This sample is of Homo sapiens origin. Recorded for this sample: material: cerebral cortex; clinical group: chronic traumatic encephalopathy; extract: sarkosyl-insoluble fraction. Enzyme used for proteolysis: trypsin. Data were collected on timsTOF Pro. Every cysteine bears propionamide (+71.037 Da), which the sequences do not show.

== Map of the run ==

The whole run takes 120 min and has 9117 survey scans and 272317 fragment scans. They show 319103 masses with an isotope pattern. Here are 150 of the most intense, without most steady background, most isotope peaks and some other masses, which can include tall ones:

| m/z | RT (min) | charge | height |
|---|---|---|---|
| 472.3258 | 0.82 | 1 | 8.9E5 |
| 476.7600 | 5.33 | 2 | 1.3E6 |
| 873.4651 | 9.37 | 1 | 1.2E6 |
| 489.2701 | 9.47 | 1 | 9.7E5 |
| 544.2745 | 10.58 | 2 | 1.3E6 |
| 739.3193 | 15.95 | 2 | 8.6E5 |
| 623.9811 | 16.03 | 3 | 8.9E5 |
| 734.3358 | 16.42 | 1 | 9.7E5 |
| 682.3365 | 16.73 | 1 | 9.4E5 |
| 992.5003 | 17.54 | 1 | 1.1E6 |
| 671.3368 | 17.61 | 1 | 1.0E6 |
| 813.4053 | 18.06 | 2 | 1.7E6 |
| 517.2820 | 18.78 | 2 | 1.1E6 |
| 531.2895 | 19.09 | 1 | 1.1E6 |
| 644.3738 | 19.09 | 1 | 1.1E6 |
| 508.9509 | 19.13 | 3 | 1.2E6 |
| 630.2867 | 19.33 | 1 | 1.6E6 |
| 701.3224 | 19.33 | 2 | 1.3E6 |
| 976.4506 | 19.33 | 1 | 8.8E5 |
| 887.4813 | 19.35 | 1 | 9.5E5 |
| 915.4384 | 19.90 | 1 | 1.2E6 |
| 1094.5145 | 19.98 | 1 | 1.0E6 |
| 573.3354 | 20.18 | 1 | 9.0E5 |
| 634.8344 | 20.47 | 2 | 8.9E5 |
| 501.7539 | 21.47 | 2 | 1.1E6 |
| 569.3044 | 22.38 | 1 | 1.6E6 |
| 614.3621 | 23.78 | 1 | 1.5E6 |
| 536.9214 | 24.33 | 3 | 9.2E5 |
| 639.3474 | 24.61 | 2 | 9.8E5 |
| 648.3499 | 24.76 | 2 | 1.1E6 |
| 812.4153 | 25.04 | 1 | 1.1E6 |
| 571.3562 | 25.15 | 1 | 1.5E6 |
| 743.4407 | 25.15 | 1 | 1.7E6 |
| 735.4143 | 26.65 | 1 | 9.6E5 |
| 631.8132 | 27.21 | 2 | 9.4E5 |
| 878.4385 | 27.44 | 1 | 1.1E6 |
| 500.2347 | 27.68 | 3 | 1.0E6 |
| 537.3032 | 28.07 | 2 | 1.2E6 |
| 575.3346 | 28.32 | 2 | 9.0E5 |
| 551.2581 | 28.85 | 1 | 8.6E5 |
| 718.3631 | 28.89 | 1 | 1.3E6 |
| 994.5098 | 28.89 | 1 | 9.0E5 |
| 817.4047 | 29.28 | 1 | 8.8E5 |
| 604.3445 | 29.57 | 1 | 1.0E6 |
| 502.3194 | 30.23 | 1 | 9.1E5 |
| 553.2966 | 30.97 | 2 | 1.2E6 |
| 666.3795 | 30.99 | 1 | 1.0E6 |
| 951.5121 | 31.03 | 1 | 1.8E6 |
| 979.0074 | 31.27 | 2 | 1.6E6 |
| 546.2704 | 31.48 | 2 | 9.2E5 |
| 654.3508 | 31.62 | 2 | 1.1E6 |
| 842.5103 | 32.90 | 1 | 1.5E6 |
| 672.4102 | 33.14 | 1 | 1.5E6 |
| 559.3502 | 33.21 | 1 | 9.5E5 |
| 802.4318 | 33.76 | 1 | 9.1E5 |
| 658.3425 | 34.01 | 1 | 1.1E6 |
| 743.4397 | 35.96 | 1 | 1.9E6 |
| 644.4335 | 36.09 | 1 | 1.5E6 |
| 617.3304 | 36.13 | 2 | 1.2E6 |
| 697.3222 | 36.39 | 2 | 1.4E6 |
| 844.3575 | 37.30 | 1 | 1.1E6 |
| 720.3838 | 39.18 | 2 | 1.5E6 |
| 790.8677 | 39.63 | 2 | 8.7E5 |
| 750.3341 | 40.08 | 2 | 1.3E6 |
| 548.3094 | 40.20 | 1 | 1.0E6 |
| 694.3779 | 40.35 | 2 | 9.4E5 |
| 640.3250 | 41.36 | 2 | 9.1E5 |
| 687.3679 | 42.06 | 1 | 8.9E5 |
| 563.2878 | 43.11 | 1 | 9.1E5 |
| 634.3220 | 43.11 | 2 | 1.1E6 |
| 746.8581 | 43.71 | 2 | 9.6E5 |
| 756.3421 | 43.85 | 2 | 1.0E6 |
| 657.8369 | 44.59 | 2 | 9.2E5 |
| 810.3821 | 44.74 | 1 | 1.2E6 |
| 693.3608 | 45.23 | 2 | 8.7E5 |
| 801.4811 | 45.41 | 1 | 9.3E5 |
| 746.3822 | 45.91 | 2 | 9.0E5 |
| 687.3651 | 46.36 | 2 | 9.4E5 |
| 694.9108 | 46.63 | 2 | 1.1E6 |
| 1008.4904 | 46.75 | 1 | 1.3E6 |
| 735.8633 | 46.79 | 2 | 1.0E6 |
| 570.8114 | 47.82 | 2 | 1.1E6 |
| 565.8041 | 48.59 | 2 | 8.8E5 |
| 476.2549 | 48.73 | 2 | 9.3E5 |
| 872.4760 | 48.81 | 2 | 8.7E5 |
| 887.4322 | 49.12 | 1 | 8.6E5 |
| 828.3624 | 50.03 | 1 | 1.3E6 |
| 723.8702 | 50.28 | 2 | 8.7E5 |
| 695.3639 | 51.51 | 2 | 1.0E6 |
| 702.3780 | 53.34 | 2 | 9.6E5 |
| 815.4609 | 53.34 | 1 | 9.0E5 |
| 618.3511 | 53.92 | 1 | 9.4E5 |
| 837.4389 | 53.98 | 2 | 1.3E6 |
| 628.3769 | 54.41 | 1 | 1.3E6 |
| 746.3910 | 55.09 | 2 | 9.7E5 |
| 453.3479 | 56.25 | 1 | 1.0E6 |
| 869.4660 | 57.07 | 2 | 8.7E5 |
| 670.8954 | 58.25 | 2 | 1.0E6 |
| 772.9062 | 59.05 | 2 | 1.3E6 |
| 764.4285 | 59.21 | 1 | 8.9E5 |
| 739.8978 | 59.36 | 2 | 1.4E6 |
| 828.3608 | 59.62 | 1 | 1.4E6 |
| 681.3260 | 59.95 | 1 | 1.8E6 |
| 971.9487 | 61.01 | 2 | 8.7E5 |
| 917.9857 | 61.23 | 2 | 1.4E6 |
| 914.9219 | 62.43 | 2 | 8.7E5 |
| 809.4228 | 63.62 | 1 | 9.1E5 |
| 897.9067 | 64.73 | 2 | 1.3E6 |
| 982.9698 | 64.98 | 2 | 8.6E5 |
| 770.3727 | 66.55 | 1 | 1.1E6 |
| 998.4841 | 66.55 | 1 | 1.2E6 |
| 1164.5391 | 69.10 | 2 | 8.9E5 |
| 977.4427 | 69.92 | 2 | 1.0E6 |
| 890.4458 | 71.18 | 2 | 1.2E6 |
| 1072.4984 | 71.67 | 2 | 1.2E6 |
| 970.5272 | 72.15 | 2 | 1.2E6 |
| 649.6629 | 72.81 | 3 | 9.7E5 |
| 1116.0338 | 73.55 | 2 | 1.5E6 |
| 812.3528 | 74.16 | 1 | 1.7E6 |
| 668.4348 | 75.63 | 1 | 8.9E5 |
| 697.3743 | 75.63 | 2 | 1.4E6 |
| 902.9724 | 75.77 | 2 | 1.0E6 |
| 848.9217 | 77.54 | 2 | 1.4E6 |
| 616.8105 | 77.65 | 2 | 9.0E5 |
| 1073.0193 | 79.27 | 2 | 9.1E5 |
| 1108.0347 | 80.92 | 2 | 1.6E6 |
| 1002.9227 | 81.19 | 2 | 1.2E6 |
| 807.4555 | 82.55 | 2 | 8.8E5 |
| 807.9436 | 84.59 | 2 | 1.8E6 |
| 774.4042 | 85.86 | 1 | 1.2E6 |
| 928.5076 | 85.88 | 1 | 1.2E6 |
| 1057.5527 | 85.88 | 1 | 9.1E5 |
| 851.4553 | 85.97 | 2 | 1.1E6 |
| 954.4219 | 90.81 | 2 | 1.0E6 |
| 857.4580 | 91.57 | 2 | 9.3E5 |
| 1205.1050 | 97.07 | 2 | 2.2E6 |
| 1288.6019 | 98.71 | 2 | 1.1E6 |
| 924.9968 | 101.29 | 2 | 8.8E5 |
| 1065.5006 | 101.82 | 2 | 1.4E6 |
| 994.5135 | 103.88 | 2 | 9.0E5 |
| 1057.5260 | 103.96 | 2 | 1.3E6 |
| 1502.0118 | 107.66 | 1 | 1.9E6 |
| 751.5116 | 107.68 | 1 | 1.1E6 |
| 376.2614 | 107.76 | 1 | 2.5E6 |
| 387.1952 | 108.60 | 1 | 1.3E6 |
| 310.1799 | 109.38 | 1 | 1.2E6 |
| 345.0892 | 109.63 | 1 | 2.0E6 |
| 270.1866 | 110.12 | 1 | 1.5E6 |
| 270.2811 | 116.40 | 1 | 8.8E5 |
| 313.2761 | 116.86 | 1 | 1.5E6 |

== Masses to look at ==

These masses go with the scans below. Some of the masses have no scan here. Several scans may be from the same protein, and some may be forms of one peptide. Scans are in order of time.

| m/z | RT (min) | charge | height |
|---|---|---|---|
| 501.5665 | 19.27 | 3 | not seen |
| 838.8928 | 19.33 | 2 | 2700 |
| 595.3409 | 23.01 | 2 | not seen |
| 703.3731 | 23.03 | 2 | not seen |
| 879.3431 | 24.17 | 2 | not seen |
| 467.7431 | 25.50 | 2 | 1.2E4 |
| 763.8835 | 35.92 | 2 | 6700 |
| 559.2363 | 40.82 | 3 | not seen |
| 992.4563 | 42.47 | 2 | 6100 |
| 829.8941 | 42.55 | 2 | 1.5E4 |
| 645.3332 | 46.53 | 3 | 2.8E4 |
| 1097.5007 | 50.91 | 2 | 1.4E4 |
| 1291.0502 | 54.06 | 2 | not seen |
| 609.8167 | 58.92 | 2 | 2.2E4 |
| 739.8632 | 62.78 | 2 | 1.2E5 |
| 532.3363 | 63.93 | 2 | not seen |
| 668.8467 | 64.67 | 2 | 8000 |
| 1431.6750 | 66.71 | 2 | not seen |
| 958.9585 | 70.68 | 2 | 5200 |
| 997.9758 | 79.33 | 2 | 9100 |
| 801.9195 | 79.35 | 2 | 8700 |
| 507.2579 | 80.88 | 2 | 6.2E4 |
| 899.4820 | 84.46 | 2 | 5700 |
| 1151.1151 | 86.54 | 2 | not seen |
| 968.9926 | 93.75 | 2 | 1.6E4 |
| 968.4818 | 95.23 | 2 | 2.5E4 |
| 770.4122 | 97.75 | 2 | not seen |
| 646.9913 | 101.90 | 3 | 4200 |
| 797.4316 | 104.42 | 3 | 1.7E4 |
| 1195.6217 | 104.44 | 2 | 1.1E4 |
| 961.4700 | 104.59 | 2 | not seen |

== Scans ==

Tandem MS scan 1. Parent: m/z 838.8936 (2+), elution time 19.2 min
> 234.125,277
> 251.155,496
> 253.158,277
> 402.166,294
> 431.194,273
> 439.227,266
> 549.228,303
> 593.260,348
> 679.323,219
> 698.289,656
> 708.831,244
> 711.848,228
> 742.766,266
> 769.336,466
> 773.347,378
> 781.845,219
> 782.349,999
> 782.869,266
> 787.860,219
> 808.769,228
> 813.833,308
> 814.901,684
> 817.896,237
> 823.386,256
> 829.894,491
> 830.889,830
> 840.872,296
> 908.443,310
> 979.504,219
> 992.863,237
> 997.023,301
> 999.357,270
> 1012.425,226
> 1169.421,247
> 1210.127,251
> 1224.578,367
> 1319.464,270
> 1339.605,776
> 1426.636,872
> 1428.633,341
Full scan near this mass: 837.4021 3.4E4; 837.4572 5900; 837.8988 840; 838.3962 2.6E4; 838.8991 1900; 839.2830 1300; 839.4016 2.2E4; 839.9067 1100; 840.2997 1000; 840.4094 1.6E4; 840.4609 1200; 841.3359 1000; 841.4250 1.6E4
Annotated peaks: y3+ +TYR (439.227), y7+ (908.443), y8+ +A (979.504), y10+ +CA (1224.578), y12+ +SD (1426.636), y13++ +H (782.349), b2+ +IH (251.155), b6+ (698.289), b7+ +A (769.336), b12+ (1339.605), y13-H2O++ (773.347), parent-H2O++ (829.894)
Candidate: IHSDCAANQQVTYR
Confidence: almost certain, 99%

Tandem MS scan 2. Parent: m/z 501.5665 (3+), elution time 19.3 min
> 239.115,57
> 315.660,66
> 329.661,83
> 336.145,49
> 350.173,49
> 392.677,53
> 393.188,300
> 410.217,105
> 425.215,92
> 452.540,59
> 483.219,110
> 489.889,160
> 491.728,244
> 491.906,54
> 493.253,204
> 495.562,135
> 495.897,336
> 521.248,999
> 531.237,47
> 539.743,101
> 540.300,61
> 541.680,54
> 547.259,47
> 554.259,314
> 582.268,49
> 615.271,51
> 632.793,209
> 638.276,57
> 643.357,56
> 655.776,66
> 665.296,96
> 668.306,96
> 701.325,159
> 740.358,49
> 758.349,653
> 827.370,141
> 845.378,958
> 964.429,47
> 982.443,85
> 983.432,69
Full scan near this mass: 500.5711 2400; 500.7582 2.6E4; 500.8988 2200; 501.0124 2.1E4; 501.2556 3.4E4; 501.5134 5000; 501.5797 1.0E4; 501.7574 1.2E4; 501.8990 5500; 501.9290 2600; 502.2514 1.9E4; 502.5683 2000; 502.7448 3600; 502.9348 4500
Annotated peaks: -
Candidate: not identified

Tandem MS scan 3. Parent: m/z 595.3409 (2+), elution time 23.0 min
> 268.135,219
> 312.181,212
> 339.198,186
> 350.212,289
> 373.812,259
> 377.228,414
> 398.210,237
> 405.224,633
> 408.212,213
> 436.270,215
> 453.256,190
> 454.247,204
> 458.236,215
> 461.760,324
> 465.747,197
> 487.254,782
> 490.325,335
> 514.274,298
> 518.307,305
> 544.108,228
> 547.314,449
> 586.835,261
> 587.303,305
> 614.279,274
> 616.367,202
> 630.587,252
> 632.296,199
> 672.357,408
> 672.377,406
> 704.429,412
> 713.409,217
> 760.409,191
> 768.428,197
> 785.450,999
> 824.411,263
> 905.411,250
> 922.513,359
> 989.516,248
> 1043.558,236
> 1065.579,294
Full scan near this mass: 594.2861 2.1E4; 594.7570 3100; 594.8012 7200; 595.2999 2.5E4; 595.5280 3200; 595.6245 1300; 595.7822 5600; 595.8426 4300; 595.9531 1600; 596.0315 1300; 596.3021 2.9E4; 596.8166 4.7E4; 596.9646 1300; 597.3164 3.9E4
Annotated peaks: y4+ (487.254), y6+ +GK (672.377), y7+ +I (785.450), y8+ +H (922.513), y8++ (461.760), b4+ (405.224), b5+ +I (518.307), b10+ (1043.558), y7-NH3+ (768.428), a4+ (377.228), parent-NH3++ (586.835), internal HIGK (436.270)
Candidate: PGLHIGKPENK
Confidence: almost certain, 99%

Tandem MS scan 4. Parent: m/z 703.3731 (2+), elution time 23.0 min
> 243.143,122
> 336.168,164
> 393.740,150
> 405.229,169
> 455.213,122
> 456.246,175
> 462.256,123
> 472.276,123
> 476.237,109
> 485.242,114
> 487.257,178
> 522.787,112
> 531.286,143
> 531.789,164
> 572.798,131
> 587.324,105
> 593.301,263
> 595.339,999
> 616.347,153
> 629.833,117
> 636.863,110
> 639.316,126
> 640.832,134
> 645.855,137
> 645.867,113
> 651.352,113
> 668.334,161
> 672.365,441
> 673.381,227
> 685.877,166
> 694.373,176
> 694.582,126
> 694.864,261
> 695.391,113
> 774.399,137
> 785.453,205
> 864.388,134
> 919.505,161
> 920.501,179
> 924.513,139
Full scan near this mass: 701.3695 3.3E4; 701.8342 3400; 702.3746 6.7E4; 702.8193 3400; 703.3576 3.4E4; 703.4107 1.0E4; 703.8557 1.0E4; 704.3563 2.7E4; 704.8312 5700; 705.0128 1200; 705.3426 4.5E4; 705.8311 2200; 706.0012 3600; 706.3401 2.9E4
Against scan 3, the neutral mass is about 216.06 Da heavier. Shared peaks include scan 3's y4+, y6+ and y7+.
Annotated peaks: y4+ (487.257), y6+ +GK (672.365), y7+ +I (785.453), y11++ (595.339), y12++ +T (645.867), b9+ (919.505), y12-H2O++ (636.863), parent-H2O++ (694.373), parent-NH3++ (694.864), internal PGLH (405.229), b9+ 13C (920.501)
Candidate: DTPGLHIGKPENK
Confidence: highly likely, 90%

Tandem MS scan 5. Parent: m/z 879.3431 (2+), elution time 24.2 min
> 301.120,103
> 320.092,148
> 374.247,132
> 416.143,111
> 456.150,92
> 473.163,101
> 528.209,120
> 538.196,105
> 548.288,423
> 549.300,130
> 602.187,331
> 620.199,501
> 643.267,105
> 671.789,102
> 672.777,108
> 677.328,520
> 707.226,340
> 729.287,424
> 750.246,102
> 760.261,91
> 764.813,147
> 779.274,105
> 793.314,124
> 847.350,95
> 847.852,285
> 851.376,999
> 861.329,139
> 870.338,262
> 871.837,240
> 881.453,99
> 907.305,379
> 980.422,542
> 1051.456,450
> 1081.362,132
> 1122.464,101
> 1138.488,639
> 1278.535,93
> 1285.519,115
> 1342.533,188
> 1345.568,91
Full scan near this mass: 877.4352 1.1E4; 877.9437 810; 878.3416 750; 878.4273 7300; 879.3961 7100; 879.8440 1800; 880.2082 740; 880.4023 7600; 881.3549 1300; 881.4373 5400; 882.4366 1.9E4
Annotated peaks: y3+ +NIK (374.247), y4+ +C (548.288), y5+ +E (677.328), y6+ +C (851.376), y7+ +E (980.422), y8+ +A (1051.456), y9+ +S (1138.488), y10+ +M[Oxidation] (1285.519), y10++ (643.267), y11+ +G (1342.533), y11++ (671.789), y12++ +D (729.287), y13++ +A (764.813), y14++ +G (793.314), b4+ (301.120), b5+ +D (416.143), b6+ +G (473.163), b7+ +M[Oxidation] (620.199), b8+ +S (707.226), b10+ +AE (907.305), b11+ +C (1081.362), b7-H2O+ (602.187), b9-H2O+ (760.261), parent-CH4SO++ (847.350), parent-H2O++ (870.338), internal DGM[Oxidation] (320.092)
Candidate: DGGADGM[Oxidation]SAECECNIK
Confidence: almost certain, 99%

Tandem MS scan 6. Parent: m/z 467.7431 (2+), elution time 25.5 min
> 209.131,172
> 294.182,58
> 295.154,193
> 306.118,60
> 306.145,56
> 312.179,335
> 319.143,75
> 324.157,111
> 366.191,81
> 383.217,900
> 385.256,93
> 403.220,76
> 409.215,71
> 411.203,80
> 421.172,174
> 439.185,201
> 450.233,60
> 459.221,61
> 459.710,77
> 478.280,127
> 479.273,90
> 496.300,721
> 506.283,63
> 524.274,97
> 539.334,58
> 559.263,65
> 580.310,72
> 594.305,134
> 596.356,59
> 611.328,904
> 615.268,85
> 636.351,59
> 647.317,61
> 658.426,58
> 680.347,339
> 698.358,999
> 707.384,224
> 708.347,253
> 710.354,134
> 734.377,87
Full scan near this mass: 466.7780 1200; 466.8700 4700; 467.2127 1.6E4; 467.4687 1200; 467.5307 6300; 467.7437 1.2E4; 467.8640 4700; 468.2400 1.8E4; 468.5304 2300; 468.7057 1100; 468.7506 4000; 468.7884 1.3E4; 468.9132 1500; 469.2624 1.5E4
Annotated peaks: y6+ (698.358), b4+ (409.215), y6-H2O+ (680.347), parent-NH3++ (459.221)
Candidate: VHATSTYR
Confidence: less likely, 25%

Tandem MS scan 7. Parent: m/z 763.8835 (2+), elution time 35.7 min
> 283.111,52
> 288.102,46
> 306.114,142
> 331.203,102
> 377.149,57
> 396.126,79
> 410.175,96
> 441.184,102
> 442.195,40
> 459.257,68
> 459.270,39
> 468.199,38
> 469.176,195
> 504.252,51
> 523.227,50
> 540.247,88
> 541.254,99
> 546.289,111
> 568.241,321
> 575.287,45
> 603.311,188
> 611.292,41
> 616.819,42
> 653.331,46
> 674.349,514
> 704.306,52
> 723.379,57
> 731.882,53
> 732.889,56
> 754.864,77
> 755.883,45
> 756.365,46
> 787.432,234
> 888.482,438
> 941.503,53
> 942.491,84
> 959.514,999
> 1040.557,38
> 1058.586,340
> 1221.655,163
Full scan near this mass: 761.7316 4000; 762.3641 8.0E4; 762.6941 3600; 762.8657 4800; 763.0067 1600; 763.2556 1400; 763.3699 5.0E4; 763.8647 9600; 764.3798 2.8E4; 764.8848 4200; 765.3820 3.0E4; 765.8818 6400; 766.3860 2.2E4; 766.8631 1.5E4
Annotated peaks: y4+ (459.257), y5+ +S (546.289), y6+ +G (603.311), y7+ +A (674.349), y8+ +L (787.432), y9+ +T (888.482), y10+ +A (959.514), y11+ +V (1058.586), y12+ +Y (1221.655), b3+ +TGM[Oxidation] (306.114), b4+ +Y (469.176), b5+ +V (568.241), y10-H2O+ (941.503), y10-NH3+ (942.491), b3-H2O+ (288.102), b6-CH4SO+ (575.287), a4+ (441.184), a5+ (540.247), parent-CH4SO++ (731.882), internal M[Oxidation]YV (410.175)
Candidate: TGM[Oxidation]YVATLAGSQSPK
Confidence: almost certain, 99%

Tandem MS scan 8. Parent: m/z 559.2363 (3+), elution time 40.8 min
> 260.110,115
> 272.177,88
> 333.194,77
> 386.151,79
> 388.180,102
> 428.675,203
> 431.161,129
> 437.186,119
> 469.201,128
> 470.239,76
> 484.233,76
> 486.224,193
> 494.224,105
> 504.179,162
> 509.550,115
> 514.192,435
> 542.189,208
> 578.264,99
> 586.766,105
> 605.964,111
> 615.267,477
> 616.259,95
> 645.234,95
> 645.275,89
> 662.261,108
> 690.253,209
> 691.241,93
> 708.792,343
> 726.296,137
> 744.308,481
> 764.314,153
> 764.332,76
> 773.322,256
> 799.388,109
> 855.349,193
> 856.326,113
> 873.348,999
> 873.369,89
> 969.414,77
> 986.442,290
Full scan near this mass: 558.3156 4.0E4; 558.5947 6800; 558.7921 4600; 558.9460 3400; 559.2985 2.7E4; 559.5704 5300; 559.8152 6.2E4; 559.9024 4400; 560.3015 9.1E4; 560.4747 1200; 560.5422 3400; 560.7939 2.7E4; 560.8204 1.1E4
Annotated peaks: y3+ +CHR (486.224), y4+ +E (615.267), y5+ +E (744.308), y6+ +E (873.348), y6++ (437.186), y7+ +I (986.442), y8++ +W (586.766), y10++ +ED (708.792), b2+ +MQ (260.110), b4+ +ED (504.179), b5+ +W (690.253), y3-NH3+ (469.201), y5-H2O+ (726.296), y6-H2O+ (855.349), y6-NH3+ (856.326), y6-NH3++ (428.675), y7-NH3+ (969.414), y11-NH3++ (764.314), a5+ (662.261)
Candidate: MQEDWIEEECHR
Confidence: almost certain, 99%

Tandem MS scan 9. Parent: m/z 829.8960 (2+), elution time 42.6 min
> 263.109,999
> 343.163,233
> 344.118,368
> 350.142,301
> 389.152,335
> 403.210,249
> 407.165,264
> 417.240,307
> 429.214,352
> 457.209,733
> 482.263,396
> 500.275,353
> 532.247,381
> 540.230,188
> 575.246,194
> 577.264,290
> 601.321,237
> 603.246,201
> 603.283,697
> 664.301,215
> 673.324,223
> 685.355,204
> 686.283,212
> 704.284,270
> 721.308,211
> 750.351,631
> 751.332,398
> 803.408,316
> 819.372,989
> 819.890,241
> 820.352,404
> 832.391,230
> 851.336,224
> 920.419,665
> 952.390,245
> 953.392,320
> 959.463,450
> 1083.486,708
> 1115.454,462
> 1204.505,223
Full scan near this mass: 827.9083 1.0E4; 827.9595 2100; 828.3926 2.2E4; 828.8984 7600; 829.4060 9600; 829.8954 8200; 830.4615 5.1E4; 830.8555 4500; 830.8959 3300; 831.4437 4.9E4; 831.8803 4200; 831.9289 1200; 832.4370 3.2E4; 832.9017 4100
Annotated peaks: y2+ +PM[Oxidation] (263.109), y3+ +S (350.142), y4+ +G (407.165), y6+ +GL (577.264), y7+ +S (664.301), y8+ +S (751.332), b4+ (417.240), y4-CH4SO+ (343.163), y4-H2O+ (389.152), y9-H2O+ (820.352), b5-H2O+ (500.275), b6-H2O+ (601.321), b8-H2O+ (803.408)
Candidate: TTITTTTTSSSGLGSPM[Oxidation]
Confidence: highly likely, 90%

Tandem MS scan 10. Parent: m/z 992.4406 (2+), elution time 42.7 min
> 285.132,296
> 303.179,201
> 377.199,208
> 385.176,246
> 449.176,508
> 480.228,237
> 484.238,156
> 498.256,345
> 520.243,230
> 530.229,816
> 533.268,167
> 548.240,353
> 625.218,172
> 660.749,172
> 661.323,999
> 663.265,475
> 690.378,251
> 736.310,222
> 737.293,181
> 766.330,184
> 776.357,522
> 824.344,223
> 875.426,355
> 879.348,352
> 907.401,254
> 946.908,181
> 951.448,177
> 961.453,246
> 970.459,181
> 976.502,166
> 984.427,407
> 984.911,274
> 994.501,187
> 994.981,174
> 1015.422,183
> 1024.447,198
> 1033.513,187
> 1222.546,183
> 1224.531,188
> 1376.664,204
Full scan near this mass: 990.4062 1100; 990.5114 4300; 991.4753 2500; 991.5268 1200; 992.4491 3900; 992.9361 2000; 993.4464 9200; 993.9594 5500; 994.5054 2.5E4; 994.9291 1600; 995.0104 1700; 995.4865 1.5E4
Annotated peaks: y5+ (737.293), y6+ +S (824.344), y15++ (879.348), b9+ (961.453)
Candidate: LLCGM[Oxidation]EAGVQASCMQER
Confidence: highly likely, 90%

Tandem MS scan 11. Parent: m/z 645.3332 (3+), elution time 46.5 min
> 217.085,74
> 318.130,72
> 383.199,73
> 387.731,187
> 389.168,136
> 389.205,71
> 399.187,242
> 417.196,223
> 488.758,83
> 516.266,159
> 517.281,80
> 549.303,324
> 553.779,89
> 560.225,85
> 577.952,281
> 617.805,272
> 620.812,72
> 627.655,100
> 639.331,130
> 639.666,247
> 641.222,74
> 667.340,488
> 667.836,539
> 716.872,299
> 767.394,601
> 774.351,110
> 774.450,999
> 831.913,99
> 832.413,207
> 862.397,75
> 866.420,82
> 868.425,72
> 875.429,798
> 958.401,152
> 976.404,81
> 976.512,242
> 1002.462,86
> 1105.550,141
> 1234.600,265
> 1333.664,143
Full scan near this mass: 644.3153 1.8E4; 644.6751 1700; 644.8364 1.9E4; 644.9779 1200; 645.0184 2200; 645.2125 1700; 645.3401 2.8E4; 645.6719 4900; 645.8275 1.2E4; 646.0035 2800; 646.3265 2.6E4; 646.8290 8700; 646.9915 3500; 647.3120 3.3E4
Annotated peaks: y5+ (549.303), y7+ +PK (774.450), y7++ (387.731), y9+ +SD (976.512), y9++ (488.758), y10+ +E (1105.550), y11+ +E (1234.600), y11++ (617.805), y12+ +V (1333.664), y12++ (667.340), y13++ +V (716.872), y14++ +T (767.394), y15++ +E (831.913), y16++ +S (875.429), y16-H2O++ (866.420), b4-H2O+ (383.199), parent-H2O+++ (639.331), parent-NH3+++ (639.666), internal SET (318.130), internal SETV (417.196), y12++ 13C (667.836)
Candidate: ALSETVVEESDPKPAFSK
Confidence: almost certain, 99%

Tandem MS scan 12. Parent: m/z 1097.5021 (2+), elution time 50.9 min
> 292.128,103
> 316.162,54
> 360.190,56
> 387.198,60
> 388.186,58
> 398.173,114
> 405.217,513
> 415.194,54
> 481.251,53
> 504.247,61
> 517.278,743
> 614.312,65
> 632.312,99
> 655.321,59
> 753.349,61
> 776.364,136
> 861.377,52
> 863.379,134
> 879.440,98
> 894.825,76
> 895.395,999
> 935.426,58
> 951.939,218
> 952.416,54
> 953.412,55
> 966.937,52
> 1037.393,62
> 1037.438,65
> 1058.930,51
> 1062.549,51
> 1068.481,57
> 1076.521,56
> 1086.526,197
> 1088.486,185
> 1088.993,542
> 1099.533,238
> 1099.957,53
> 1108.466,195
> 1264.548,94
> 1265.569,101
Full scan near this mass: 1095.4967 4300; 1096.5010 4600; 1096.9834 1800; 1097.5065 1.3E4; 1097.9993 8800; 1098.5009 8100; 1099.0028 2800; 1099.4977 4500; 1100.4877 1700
Annotated peaks: y4+ (517.278), y5+ +D (632.312), y7+ +GS (776.364), y8+ +S (863.379), y9+ +C (1037.438), y10+ +A (1108.466), y12+ +GV (1264.548), y17++ (895.395), y18++ +L (951.939), b2+ +QY (292.128), b3+ +L (405.217), b10+ (1086.526), y2-NH3+ (316.162), b3-H2O+ (387.198), b3-NH3+ (388.186), b6-H2O+ (655.321), parent-H2O++ (1088.486), parent-NH3++ (1088.993)
Candidate: QYLPGNEQGVACSGSDPSWK
Confidence: highly likely, 90%

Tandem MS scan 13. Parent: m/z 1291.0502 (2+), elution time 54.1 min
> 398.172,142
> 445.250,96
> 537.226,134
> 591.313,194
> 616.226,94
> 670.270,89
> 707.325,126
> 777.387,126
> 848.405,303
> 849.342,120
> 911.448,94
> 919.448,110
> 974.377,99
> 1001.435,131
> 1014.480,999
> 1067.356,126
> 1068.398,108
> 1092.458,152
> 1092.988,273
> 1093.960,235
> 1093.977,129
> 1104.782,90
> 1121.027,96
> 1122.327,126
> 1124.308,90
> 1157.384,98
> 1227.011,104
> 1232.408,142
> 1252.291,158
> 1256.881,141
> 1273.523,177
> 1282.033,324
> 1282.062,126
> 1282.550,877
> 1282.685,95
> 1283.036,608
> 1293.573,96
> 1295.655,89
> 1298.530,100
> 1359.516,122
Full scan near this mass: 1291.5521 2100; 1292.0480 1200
Annotated peaks: y5+ (591.313), y7+ +AD (777.387), y8+ +A (848.405), y9+ +A (919.448), y23++ (1092.458), y26++ +PGD (1227.011), b4+ (398.172), parent-H2O++ (1282.033), parent-NH3++ (1282.550)
Candidate: QPGDPSSGSAEDGADSGFAAADDTLSR
Confidence: about even, 60%

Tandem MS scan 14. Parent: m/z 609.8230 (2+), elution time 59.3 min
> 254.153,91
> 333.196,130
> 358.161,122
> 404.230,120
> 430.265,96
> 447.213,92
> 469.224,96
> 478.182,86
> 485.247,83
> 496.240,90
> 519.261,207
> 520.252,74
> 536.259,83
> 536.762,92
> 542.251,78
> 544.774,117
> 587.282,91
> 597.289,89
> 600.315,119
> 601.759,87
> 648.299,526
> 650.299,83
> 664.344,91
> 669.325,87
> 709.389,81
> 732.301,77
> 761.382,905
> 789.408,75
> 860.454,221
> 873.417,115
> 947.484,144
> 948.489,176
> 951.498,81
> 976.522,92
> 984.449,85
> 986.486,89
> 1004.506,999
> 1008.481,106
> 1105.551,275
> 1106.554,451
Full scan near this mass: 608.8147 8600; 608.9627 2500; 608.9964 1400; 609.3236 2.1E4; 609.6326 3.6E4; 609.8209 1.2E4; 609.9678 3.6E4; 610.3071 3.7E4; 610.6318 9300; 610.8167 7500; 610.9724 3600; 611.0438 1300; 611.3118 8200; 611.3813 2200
Annotated peaks: y2+ +WK (333.196), y3+ +A (404.230), y4+ +D (519.261), y5+ +E (648.299), y6+ +L (761.382), y7+ +V (860.454), y8+ +S (947.484), y9+ +G (1004.506), y10+ +T (1105.551), y9-H2O+ (986.486), b3-H2O+ (254.153), internal LED (358.161)
Candidate: LTGSVLEDAWK
Confidence: almost certain, 99%

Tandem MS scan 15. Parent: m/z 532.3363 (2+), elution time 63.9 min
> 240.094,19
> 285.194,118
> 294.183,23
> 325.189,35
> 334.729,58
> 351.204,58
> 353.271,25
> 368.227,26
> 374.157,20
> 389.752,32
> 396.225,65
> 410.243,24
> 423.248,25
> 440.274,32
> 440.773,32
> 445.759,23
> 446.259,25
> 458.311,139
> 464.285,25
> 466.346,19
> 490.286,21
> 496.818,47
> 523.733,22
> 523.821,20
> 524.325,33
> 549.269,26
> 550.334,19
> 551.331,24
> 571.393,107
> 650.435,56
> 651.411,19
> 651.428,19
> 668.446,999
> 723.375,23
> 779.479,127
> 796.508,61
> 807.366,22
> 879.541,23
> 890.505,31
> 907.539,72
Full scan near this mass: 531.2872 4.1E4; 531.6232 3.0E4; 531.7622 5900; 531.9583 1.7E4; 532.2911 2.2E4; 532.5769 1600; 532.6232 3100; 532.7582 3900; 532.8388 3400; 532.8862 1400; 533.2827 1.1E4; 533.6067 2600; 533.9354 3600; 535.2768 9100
Annotated peaks: y4+ (458.311), y5+ +L (571.393), y6+ +P (668.446), y6++ (334.729), y7+ +Q (796.508), y8+ +T[Dehydrated] (879.541), y8++ (440.274), y9++ +L (496.818), b4+ (396.225), y7-NH3+ (779.479), parent-NH3++ (523.821), internal LT[Dehydrated]Q (325.189), y8++ 13C (440.773)
Candidate: ALT[Dehydrated]QPLGLLR
Confidence: highly likely, 90%

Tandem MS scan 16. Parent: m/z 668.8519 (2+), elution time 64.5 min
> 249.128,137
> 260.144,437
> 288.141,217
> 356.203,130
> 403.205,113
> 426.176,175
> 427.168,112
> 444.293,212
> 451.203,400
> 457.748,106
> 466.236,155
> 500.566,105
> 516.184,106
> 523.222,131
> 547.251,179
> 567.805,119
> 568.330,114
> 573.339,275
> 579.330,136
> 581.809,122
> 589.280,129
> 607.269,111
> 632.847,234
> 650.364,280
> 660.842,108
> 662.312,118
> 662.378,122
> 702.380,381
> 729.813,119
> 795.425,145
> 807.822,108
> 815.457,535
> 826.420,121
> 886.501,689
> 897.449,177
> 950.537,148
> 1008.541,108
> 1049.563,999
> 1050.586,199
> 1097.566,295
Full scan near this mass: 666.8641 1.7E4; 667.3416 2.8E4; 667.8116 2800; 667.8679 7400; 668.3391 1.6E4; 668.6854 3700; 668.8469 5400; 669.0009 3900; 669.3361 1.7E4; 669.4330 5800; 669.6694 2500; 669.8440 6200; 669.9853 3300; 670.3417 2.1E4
Annotated peaks: y4+ (444.293), y5+ +E (573.339), y6+ +E (702.380), y7+ +L (815.457), y8+ +A (886.501), y9+ +Y (1049.563), b2+ +CL (288.141), b3+ +Y (451.203), a2+ (260.144)
Candidate: CLYALEEGIVR
Confidence: almost certain, 99%

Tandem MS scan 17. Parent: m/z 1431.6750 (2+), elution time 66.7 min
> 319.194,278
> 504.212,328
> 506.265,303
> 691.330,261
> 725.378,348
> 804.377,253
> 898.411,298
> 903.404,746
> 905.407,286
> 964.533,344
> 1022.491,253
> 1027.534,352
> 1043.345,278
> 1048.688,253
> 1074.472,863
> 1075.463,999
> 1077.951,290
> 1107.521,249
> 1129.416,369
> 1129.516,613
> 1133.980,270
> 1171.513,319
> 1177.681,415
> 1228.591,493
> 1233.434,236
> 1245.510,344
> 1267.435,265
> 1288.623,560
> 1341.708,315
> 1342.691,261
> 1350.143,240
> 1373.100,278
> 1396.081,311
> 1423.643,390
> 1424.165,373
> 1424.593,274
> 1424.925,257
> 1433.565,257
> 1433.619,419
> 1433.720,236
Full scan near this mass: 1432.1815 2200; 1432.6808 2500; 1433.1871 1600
Annotated peaks: y3+ +ATK (319.194), y7+ (691.330), y9+ +PD (903.404), y11+ +GN (1074.472), b4+ (504.212), b10+ (1129.516), b11+ +V (1228.591), b12+ +L (1341.708), y20-NH3++ (1022.491), b8-H2O+ (898.411)
Candidate: CISEVQANNVVLGQYVGNPDGEGEATK
Confidence: highly likely, 90%

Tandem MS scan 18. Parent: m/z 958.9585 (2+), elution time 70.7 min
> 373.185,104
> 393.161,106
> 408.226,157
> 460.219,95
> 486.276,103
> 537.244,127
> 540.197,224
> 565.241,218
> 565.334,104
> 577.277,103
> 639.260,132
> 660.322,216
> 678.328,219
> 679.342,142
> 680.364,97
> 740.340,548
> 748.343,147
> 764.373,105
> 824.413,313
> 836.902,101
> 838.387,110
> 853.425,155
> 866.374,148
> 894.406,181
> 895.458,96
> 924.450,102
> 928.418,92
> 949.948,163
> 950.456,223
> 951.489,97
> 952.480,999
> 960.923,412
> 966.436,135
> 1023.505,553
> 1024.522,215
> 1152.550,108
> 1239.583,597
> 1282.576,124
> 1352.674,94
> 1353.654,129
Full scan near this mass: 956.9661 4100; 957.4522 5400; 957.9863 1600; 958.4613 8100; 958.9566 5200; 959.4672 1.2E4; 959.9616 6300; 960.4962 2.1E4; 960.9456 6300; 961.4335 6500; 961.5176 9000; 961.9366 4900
Annotated peaks: y5+ (565.334), y6+ +D (680.364), y8+ +GS (824.413), y9+ +A (895.458), y10+ +G (952.480), y11+ +A (1023.505), y12+ +E (1152.550), y13+ +S (1239.583), y14+ +L (1352.674), b5+ (565.241), b6+ +L (678.328), b8+ +SE (894.406), b4-H2O+ (373.185), b6-H2O+ (660.322), parent-H2O++ (949.948), parent-NH3++ (950.456)
Candidate: VGSFCLSEAGAGSDSFALK
Confidence: almost certain, 99%

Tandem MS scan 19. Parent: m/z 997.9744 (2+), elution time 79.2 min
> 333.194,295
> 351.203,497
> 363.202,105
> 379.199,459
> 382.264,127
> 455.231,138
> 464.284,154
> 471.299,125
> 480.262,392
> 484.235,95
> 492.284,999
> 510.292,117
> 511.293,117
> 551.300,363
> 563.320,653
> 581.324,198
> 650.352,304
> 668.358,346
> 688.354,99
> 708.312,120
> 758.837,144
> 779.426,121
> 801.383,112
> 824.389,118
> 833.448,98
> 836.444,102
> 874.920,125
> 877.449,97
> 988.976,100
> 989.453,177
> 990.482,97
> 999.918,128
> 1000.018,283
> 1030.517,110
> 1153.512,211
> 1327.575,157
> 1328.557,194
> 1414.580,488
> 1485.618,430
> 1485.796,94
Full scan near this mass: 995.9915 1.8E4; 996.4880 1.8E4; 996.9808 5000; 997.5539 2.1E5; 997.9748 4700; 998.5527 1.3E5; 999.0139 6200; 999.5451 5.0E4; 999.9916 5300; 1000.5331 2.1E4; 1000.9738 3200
Annotated peaks: y2+ +WK (333.194), y3+ +F (480.262), y4+ +A (551.300), y7+ +GEV (836.444), y10+ +SDD (1153.512), y11+ +C (1327.575), y12+ +S (1414.580), y13+ +A (1485.618), b5+ (510.292), b6+ +A (581.324), b7+ +S (668.358), b4-H2O+ (379.199), b5-H2O+ (492.284), b6-H2O+ (563.320), b7-H2O+ (650.352), b8-H2O+ (824.389), parent-H2O++ (988.976), parent-NH3++ (989.453)
Candidate: EPGLLASCSDDGEVAFWK
Confidence: highly likely, 90%

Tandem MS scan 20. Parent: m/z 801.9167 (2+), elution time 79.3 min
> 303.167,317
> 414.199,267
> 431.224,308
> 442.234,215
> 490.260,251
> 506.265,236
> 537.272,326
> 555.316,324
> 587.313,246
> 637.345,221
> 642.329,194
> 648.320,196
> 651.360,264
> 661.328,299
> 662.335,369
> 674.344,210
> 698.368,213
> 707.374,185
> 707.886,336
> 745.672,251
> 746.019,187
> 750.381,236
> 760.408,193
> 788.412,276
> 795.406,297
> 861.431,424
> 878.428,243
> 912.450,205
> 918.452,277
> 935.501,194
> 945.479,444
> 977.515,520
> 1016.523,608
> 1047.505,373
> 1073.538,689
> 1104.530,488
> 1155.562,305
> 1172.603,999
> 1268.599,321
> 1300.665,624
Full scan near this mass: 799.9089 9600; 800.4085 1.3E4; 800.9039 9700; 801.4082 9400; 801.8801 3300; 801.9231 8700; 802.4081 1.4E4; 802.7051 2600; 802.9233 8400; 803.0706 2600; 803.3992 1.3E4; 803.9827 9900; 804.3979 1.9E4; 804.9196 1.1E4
Annotated peaks: y5+ (662.335), y7+ +QA (861.431), y7++ (431.224), y8+ +W (1047.505), y10++ +IL (637.345), b4+ (442.234), b5+ +L (555.316)
Candidate: NVDILWQAAEICR as its M+1 isotope
Confidence: more likely than not, 70%

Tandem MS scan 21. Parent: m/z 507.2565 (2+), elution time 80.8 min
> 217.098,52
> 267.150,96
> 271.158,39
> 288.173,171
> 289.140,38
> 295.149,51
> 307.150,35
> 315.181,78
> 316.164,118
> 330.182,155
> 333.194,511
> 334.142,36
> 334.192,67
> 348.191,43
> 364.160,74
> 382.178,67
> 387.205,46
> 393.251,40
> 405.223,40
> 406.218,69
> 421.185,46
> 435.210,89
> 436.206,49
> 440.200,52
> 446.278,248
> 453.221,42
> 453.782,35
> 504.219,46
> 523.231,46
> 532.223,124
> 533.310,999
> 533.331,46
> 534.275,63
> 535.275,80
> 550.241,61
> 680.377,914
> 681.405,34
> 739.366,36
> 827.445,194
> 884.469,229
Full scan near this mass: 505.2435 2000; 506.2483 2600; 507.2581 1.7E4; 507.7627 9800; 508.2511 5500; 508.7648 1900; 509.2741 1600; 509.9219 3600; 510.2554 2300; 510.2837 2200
Annotated peaks: y2+ +WK (333.194), y3+ +L (446.278), y4+ +S (533.310), y5+ +F (680.377), y6+ +F (827.445), y7+ +G (884.469), b3+ +EGF (334.142), y2-H2O+ (315.181), y2-NH3+ (316.164), y6-H2O++ (405.223), internal FSL-H2O (330.182), internal FSL (348.191), internal FFS (382.178), internal SLW (387.205), internal FSLW (534.275)
Candidate: EGFFSLWK
Confidence: almost certain, 99%

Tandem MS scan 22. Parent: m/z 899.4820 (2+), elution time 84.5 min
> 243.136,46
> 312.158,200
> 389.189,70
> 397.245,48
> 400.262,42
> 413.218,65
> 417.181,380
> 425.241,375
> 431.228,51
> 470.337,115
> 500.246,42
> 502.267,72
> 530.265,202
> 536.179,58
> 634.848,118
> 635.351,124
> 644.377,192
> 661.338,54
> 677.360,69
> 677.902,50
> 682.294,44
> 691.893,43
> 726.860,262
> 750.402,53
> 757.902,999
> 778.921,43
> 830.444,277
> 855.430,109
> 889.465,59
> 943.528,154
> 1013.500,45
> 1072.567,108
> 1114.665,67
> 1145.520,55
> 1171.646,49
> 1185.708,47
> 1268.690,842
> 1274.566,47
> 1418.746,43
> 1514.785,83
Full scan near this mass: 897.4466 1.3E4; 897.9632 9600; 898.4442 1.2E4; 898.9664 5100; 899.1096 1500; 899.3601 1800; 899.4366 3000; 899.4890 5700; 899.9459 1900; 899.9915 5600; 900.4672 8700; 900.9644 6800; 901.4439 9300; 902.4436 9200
Annotated peaks: y4+ (470.337), y5+ +C (644.377), y7+ +GE (830.444), y8+ +L (943.528), y9+ +E (1072.567), y10+ +V (1171.646), y11+ +P (1268.690), y11++ (634.848), b2+ +LE (243.136), b3+ +C (417.181), b4+ +L (530.265), b7+ +PVE (855.430), a3+ (389.189), a4+ (502.267), y11++ 13C (635.351)
Candidate: LECLPVELGECPLLK
Confidence: almost certain, 99%

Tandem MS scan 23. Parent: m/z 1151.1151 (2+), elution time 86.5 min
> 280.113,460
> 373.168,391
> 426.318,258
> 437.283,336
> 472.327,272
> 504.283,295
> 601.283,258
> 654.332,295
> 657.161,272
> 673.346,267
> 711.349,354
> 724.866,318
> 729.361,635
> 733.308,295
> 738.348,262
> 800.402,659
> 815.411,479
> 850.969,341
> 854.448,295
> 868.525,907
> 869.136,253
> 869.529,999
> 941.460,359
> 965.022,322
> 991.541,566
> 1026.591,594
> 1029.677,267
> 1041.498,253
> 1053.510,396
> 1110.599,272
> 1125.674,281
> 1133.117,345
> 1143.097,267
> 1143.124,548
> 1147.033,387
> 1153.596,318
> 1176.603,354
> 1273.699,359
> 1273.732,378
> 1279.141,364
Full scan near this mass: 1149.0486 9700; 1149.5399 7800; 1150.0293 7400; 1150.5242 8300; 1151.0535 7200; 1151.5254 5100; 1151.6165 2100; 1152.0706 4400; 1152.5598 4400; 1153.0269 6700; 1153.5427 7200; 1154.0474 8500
Annotated peaks: y4+ (472.327), y8+ (868.525), y10+ +GT (1026.591), y11+ +V (1125.674), y18++ (850.969), b8+ (729.361), b9+ +A (800.402), b7-H2O+ (654.332), b8-H2O+ (711.349), y8+ 13C (869.529)
Candidate: [Formyl]-AVIGMTAGATGAFVGTPAEVALIR
Confidence: less likely, 35%

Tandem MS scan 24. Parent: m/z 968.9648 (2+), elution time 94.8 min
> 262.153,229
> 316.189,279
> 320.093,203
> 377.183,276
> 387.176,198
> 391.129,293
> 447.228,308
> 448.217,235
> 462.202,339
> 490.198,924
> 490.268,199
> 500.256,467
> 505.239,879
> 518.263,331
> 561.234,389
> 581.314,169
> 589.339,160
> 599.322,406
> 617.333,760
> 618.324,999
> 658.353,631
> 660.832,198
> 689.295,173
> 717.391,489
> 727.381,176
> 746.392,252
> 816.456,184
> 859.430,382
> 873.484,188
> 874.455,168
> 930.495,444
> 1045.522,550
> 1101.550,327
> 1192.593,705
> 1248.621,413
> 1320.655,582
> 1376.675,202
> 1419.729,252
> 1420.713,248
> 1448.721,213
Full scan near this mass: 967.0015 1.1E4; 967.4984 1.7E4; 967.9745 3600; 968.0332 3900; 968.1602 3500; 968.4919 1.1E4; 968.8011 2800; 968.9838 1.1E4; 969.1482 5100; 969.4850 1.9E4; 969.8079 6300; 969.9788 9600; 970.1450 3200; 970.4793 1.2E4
Annotated peaks: y5+ (658.353), y7+ +SN (859.430), y9+ +LE (1101.550), y10+ +F (1248.621), y11+ +Q (1376.675), b3+ +N[Deamidated]GM[Oxidation] (320.093), b4+ +A (391.129), b5+ +V (490.198), b6+ +A (561.234), b7+ +Q (689.295), a5+ (462.202), internal QFLE (518.263)
Candidate: N[Deamidated]GM[Oxidation]AVAQFLESNPWVEK
Confidence: highly likely, 95%

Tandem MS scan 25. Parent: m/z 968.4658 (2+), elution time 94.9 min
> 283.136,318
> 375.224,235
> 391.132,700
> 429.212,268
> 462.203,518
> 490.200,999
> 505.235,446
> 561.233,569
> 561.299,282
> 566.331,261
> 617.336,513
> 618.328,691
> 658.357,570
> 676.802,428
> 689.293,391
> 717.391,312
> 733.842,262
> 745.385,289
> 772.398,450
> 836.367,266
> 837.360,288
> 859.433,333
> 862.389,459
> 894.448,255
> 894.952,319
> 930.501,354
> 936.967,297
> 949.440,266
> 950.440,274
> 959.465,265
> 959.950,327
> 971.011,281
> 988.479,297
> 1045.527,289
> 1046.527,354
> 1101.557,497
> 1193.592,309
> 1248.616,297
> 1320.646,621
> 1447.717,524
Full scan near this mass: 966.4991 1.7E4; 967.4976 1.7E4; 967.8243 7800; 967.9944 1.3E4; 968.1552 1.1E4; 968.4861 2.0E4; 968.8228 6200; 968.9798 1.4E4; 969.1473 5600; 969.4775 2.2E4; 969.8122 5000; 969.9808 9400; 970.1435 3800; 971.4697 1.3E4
Compared with scan 24, the neutral mass is about 1.00 Da lighter. Shared peaks include that scan's y5+, y7+, y9+ and y10+.
Annotated peaks: y3+ +VEK (375.224), y4+ +W (561.299), y5+ +P (658.357), y6+ +N (772.398), y7+ +S (859.433), y8+ +E (988.479), y9+ +L (1101.557), y10+ +F (1248.616), y12+ +AQ (1447.717), parent-H2O++ (959.465), parent-NH3++ (959.950)
Candidate: NGM[Oxidation]AVAQFLESNPWVEK
Confidence: almost certain, 99%

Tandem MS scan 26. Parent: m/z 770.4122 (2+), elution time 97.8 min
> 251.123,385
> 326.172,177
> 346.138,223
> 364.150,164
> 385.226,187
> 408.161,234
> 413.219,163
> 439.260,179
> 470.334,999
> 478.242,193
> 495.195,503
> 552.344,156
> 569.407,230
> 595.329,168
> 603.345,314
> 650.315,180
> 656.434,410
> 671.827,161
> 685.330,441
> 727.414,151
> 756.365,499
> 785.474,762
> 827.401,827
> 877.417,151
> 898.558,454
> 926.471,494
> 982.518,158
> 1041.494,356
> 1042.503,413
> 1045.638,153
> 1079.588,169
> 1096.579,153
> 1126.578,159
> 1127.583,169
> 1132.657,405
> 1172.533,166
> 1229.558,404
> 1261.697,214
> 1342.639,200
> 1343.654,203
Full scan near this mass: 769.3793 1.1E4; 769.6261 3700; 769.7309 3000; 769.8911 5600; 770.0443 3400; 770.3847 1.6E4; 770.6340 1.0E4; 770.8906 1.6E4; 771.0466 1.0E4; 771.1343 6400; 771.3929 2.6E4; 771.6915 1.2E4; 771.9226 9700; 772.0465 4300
Annotated peaks: y4+ (470.334), y5+ +V (569.407), y6+ +S (656.434), y7+ +E (785.474), y8+ +I (898.558), y9+ +F (1045.638), y10+ +S (1132.657), y11+ +E (1261.697), b3+ +MFE (408.161), b4+ +S (495.195), a2+ (251.123), internal FES-H2O (346.138), internal FES (364.150)
Candidate: MFESFIESVPLLK
Confidence: almost certain, 99%
Likely co-fragmented peptide: VVIGMDVAASEFFR/2 at m/z 770.89, with y5+ (685.330), y6+ (756.365), y7+ (827.401), y8+ (926.471), y9+ (1041.494), y10+ (1172.533), y11+ (1229.558), y12+ (1342.639)

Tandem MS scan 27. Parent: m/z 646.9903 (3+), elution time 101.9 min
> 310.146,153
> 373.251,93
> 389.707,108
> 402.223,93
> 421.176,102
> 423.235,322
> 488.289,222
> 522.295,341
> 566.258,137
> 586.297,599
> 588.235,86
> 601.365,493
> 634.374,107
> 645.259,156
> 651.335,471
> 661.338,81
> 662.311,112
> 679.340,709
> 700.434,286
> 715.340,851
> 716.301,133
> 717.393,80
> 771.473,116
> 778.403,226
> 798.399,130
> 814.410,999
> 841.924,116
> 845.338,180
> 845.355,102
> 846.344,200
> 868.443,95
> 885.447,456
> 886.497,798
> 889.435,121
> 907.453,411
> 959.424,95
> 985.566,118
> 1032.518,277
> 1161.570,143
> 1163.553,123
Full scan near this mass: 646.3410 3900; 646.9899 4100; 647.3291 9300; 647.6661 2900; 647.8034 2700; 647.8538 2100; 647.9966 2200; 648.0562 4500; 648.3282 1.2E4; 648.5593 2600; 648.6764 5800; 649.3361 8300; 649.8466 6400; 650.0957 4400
Annotated peaks: y3+ +FTR (423.235), y4+ +Y (586.297), y5+ +E (715.340), y6+ +V (814.410), y7+ +A (885.447), y8+ +F (1032.518), y14++ (841.924), b5+ (566.258), b6+ +L (679.340), b7+ +V (778.403), b8+ +E (907.453), b6-NH3+ (662.311), b8-H2O+ (889.435), internal PPDLV (522.295), internal PPDLVE (651.335)
Candidate: QQPPDLVEFAVEYFTR
Confidence: almost certain, 99%

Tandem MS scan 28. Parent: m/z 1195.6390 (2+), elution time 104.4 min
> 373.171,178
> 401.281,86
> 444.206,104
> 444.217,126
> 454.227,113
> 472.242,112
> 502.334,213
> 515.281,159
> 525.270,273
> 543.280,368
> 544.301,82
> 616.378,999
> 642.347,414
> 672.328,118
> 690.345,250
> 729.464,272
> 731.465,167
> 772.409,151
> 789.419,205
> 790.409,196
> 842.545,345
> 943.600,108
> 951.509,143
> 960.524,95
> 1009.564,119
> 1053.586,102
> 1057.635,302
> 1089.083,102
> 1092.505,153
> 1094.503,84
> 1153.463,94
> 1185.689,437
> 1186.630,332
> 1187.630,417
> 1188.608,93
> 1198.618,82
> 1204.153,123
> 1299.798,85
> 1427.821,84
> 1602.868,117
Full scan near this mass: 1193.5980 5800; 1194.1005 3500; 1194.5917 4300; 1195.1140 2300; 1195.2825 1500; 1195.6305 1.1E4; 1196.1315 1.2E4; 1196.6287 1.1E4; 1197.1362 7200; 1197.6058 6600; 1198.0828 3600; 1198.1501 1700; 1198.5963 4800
Annotated peaks: y4+ (502.334), y5+ +N (616.378), y6+ +I (729.464), y7+ +L (842.545), y8+ +T (943.600), y9+ +N (1057.635), y10+ +Q (1185.689), y12+ +EI (1427.821), y17++ (1009.564), b4+ (373.171), b5+ +V (472.242), b6+ +A (543.280), b7+ +V (642.347), b8+ +F (789.419), b10+ +CE (1092.505), y16-NH3++ (951.509), b5-H2O+ (454.227), b6-H2O+ (525.270), a6+ (515.281), parent-H2O++ (1186.630)
Candidate: VDASVAVFCEIQNTLINTLIR
Confidence: almost certain, 99%

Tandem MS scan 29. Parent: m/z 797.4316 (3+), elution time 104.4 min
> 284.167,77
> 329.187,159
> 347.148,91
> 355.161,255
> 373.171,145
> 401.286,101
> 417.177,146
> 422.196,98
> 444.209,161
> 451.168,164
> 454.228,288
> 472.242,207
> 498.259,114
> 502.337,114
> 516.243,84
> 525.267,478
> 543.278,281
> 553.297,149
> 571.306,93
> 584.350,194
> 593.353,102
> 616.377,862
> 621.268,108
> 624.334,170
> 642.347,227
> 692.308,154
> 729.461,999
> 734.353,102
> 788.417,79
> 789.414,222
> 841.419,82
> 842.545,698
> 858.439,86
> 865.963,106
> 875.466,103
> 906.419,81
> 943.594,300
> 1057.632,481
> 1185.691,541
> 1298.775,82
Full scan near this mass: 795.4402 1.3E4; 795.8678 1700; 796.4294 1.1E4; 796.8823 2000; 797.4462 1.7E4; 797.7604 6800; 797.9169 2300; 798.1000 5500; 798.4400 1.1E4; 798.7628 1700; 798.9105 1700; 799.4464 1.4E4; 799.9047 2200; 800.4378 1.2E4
The same neutral mass as scan 28, at another charge and at about the same time. Shared peaks include that scan's b8+, y4+, y5+, y6+, y7+, y8+, y9+ and y10+.
Annotated peaks: y3+ +LIR (401.286), y4+ +T (502.337), y5+ +N (616.377), y6+ +I (729.461), y7+ +L (842.545), y8+ +T (943.594), y9+ +N (1057.632), y10+ +Q (1185.691), y10++ (593.353), y11+ +I (1298.775), b4+ (373.171), b5+ +V (472.242), b6+ +A (543.278), b7+ +V (642.347), b8+ +F (789.414), y10-H2O++ (584.350), y14-H2O++ (865.963), b4-H2O+ (355.161), b5-H2O+ (454.228), b6-H2O+ (525.267), b7-H2O+ (624.334), internal CEI (417.177), internal FCE (451.168)
Candidate: VDASVAVFCEIQNTLINTLIR
Confidence: almost certain, 99%

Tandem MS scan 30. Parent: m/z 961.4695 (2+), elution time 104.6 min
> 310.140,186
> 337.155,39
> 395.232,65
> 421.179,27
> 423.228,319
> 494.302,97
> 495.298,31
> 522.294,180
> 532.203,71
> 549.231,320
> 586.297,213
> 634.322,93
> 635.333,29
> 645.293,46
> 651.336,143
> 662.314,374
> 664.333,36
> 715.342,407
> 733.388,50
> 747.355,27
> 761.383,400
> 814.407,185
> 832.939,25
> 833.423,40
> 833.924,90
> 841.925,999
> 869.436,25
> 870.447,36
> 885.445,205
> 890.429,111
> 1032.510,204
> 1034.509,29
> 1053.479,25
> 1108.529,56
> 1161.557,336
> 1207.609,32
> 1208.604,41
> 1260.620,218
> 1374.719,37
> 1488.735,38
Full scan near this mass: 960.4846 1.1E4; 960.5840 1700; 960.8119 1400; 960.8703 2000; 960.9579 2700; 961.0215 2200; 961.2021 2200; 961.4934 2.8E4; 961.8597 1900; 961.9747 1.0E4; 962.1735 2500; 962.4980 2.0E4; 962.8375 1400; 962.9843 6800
Relative to scan 27, the neutral mass is about 17.02 Da lighter. The peaks in common include scan 27's y3+, y4+, y5+, y6+, y7+, y8+ and y14++. Moved by the same mass: scan 27's b5+ to 549.231, b6+ to 662.314, b7+ to 761.383, b8+ to 890.429.
Annotated peaks: y3+ +FTR (423.228), y4+ +Y (586.297), y5+ +E (715.342), y6+ +V (814.407), y7+ +A (885.445), y8+ +F (1032.510), y9+ +E (1161.557), y10+ +V (1260.620), y12+ +DL (1488.735), y14++ +PP (841.925), b3+ +[Gln->pyro-Glu]-QQP (337.155), b5+ +PD (549.231), b6+ +L (662.314), b7+ +V (761.383), b8+ +E (890.429), b10+ +FA (1108.529), b11+ +V (1207.609), b5-NH3+ (532.203), b6-NH3+ (645.293), a6+ (634.322), a7+ (733.388), internal PPD (310.140), internal PPDLV (522.294), internal PPDLVE (651.336), b11+ 13C (1208.604)
Candidate: [Gln->pyro-Glu]-QQPPDLVEFAVEYFTR
Confidence: almost certain, 99%

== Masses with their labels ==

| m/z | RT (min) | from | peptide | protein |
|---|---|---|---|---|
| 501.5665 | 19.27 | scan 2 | no label | - |
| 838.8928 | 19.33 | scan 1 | IHSDCAANQQVTYR | DSG1, a contaminant |
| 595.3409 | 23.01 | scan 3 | PGLHIGKPENK | ACADSB |
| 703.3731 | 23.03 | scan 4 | DTPGLHIGKPENK | ACADSB |
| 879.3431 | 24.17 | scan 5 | DGGADGM[Oxidation]SAECECNIK | DSG1, a contaminant |
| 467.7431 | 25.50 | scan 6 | VHATSTYR (only a guess) | PAIP1, if the peptide is right |
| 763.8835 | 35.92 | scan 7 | TGM[Oxidation]YVATLAGSQSPK | SLC6A7 |
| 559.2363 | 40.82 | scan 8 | MQEDWIEEECHR | SNPH |
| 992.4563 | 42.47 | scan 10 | LLCGM[Oxidation]EAGVQASCMQER | SNPH |
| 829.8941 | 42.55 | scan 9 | TTITTTTTSSSGLGSPM[Oxidation] | MYADM |
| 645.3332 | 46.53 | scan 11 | ALSETVVEESDPKPAFSK | LRRC8A |
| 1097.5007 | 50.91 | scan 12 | QYLPGNEQGVACSGSDPSWK | CIAO1 |
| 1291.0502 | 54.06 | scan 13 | QPGDPSSGSAEDGADSGFAAADDTLSR (uncertain) | SNPH, if the peptide is right |
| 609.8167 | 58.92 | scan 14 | LTGSVLEDAWK | PAIP1 |
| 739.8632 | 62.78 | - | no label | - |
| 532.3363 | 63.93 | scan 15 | ALT[Dehydrated]QPLGLLR | MYADM |
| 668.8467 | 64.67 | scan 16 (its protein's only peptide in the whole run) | CLYALEEGIVR | MRPL27 (rests on one peptide) |
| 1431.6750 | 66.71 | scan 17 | CISEVQANNVVLGQYVGNPDGEGEATK | G6PD |
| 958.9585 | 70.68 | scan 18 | VGSFCLSEAGAGSDSFALK | ACADSB |
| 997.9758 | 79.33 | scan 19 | EPGLLASCSDDGEVAFWK | CIAO1 |
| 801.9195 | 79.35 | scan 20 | NVDILWQAAEICR as its M+1 isotope (uncertain) | INPP4A, if the peptide is right |
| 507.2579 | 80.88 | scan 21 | EGFFSLWK | SLC25A11 |
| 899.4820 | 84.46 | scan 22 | LECLPVELGECPLLK | LRRC8A |
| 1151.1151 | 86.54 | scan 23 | [Formyl]-AVIGMTAGATGAFVGTPAEVALIR (only a guess) | SLC25A11, if the peptide is right |
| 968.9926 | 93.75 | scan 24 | N[Deamidated]GM[Oxidation]AVAQFLESNPWVEK | CTH |
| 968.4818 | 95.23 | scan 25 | NGM[Oxidation]AVAQFLESNPWVEK | CTH |
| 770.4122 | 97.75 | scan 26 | MFESFIESVPLLK | PRKAR2A |
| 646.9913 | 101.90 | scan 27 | QQPPDLVEFAVEYFTR | PRKAR2A |
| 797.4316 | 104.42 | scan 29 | VDASVAVFCEIQNTLINTLIR | ACADSB |
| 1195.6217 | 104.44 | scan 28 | VDASVAVFCEIQNTLINTLIR | ACADSB |
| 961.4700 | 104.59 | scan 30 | [Gln->pyro-Glu]-QQPPDLVEFAVEYFTR | PRKAR2A |

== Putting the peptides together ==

- Scans 1 and 5: 2 peptides of Desmoglein-1 (DSG1, Q02413), a common contaminant. These scans cover residues 73-86 and 243-258 of its 1049 residues.
- Scans 3, 4, 18, 28 and 29: 4 peptides of Short/branched chain specific acyl-CoA dehydrogenase, mitochondrial (ACADSB, P45954). These scans cover residues 131-151, 171-189 and 240-252 of its 432 residues.
- Scans 8 and 10: 2 peptides of Syntaphilin (SNPH, O15079). These scans cover residues 117-128 and 296-312 of its 494 residues. Scan 13 may belong here too.
- Scans 9 and 15: 2 peptides of Myeloid-associated differentiation marker (MYADM, Q96S97). These scans cover residues 8-24 and 31-40 of its 322 residues.
- Scans 11 and 22: 2 peptides of Volume-regulated anion channel subunit LRRC8A (LRRC8A, Q8IWT6). These scans cover residues 172-189 and 766-780 of its 810 residues.
- Scans 12 and 19: 2 peptides of Probable cytosolic iron-sulfur protein assembly protein CIAO1 (CIAO1, O76071). These scans cover residues 223-242 and 315-332 of its 339 residues.
- Scans 26, 27 and 30: 2 peptides of cAMP-dependent protein kinase type II-alpha regulatory subunit (PRKAR2A, P13861). These scans cover residues 24-39 and 251-263 of its 404 residues.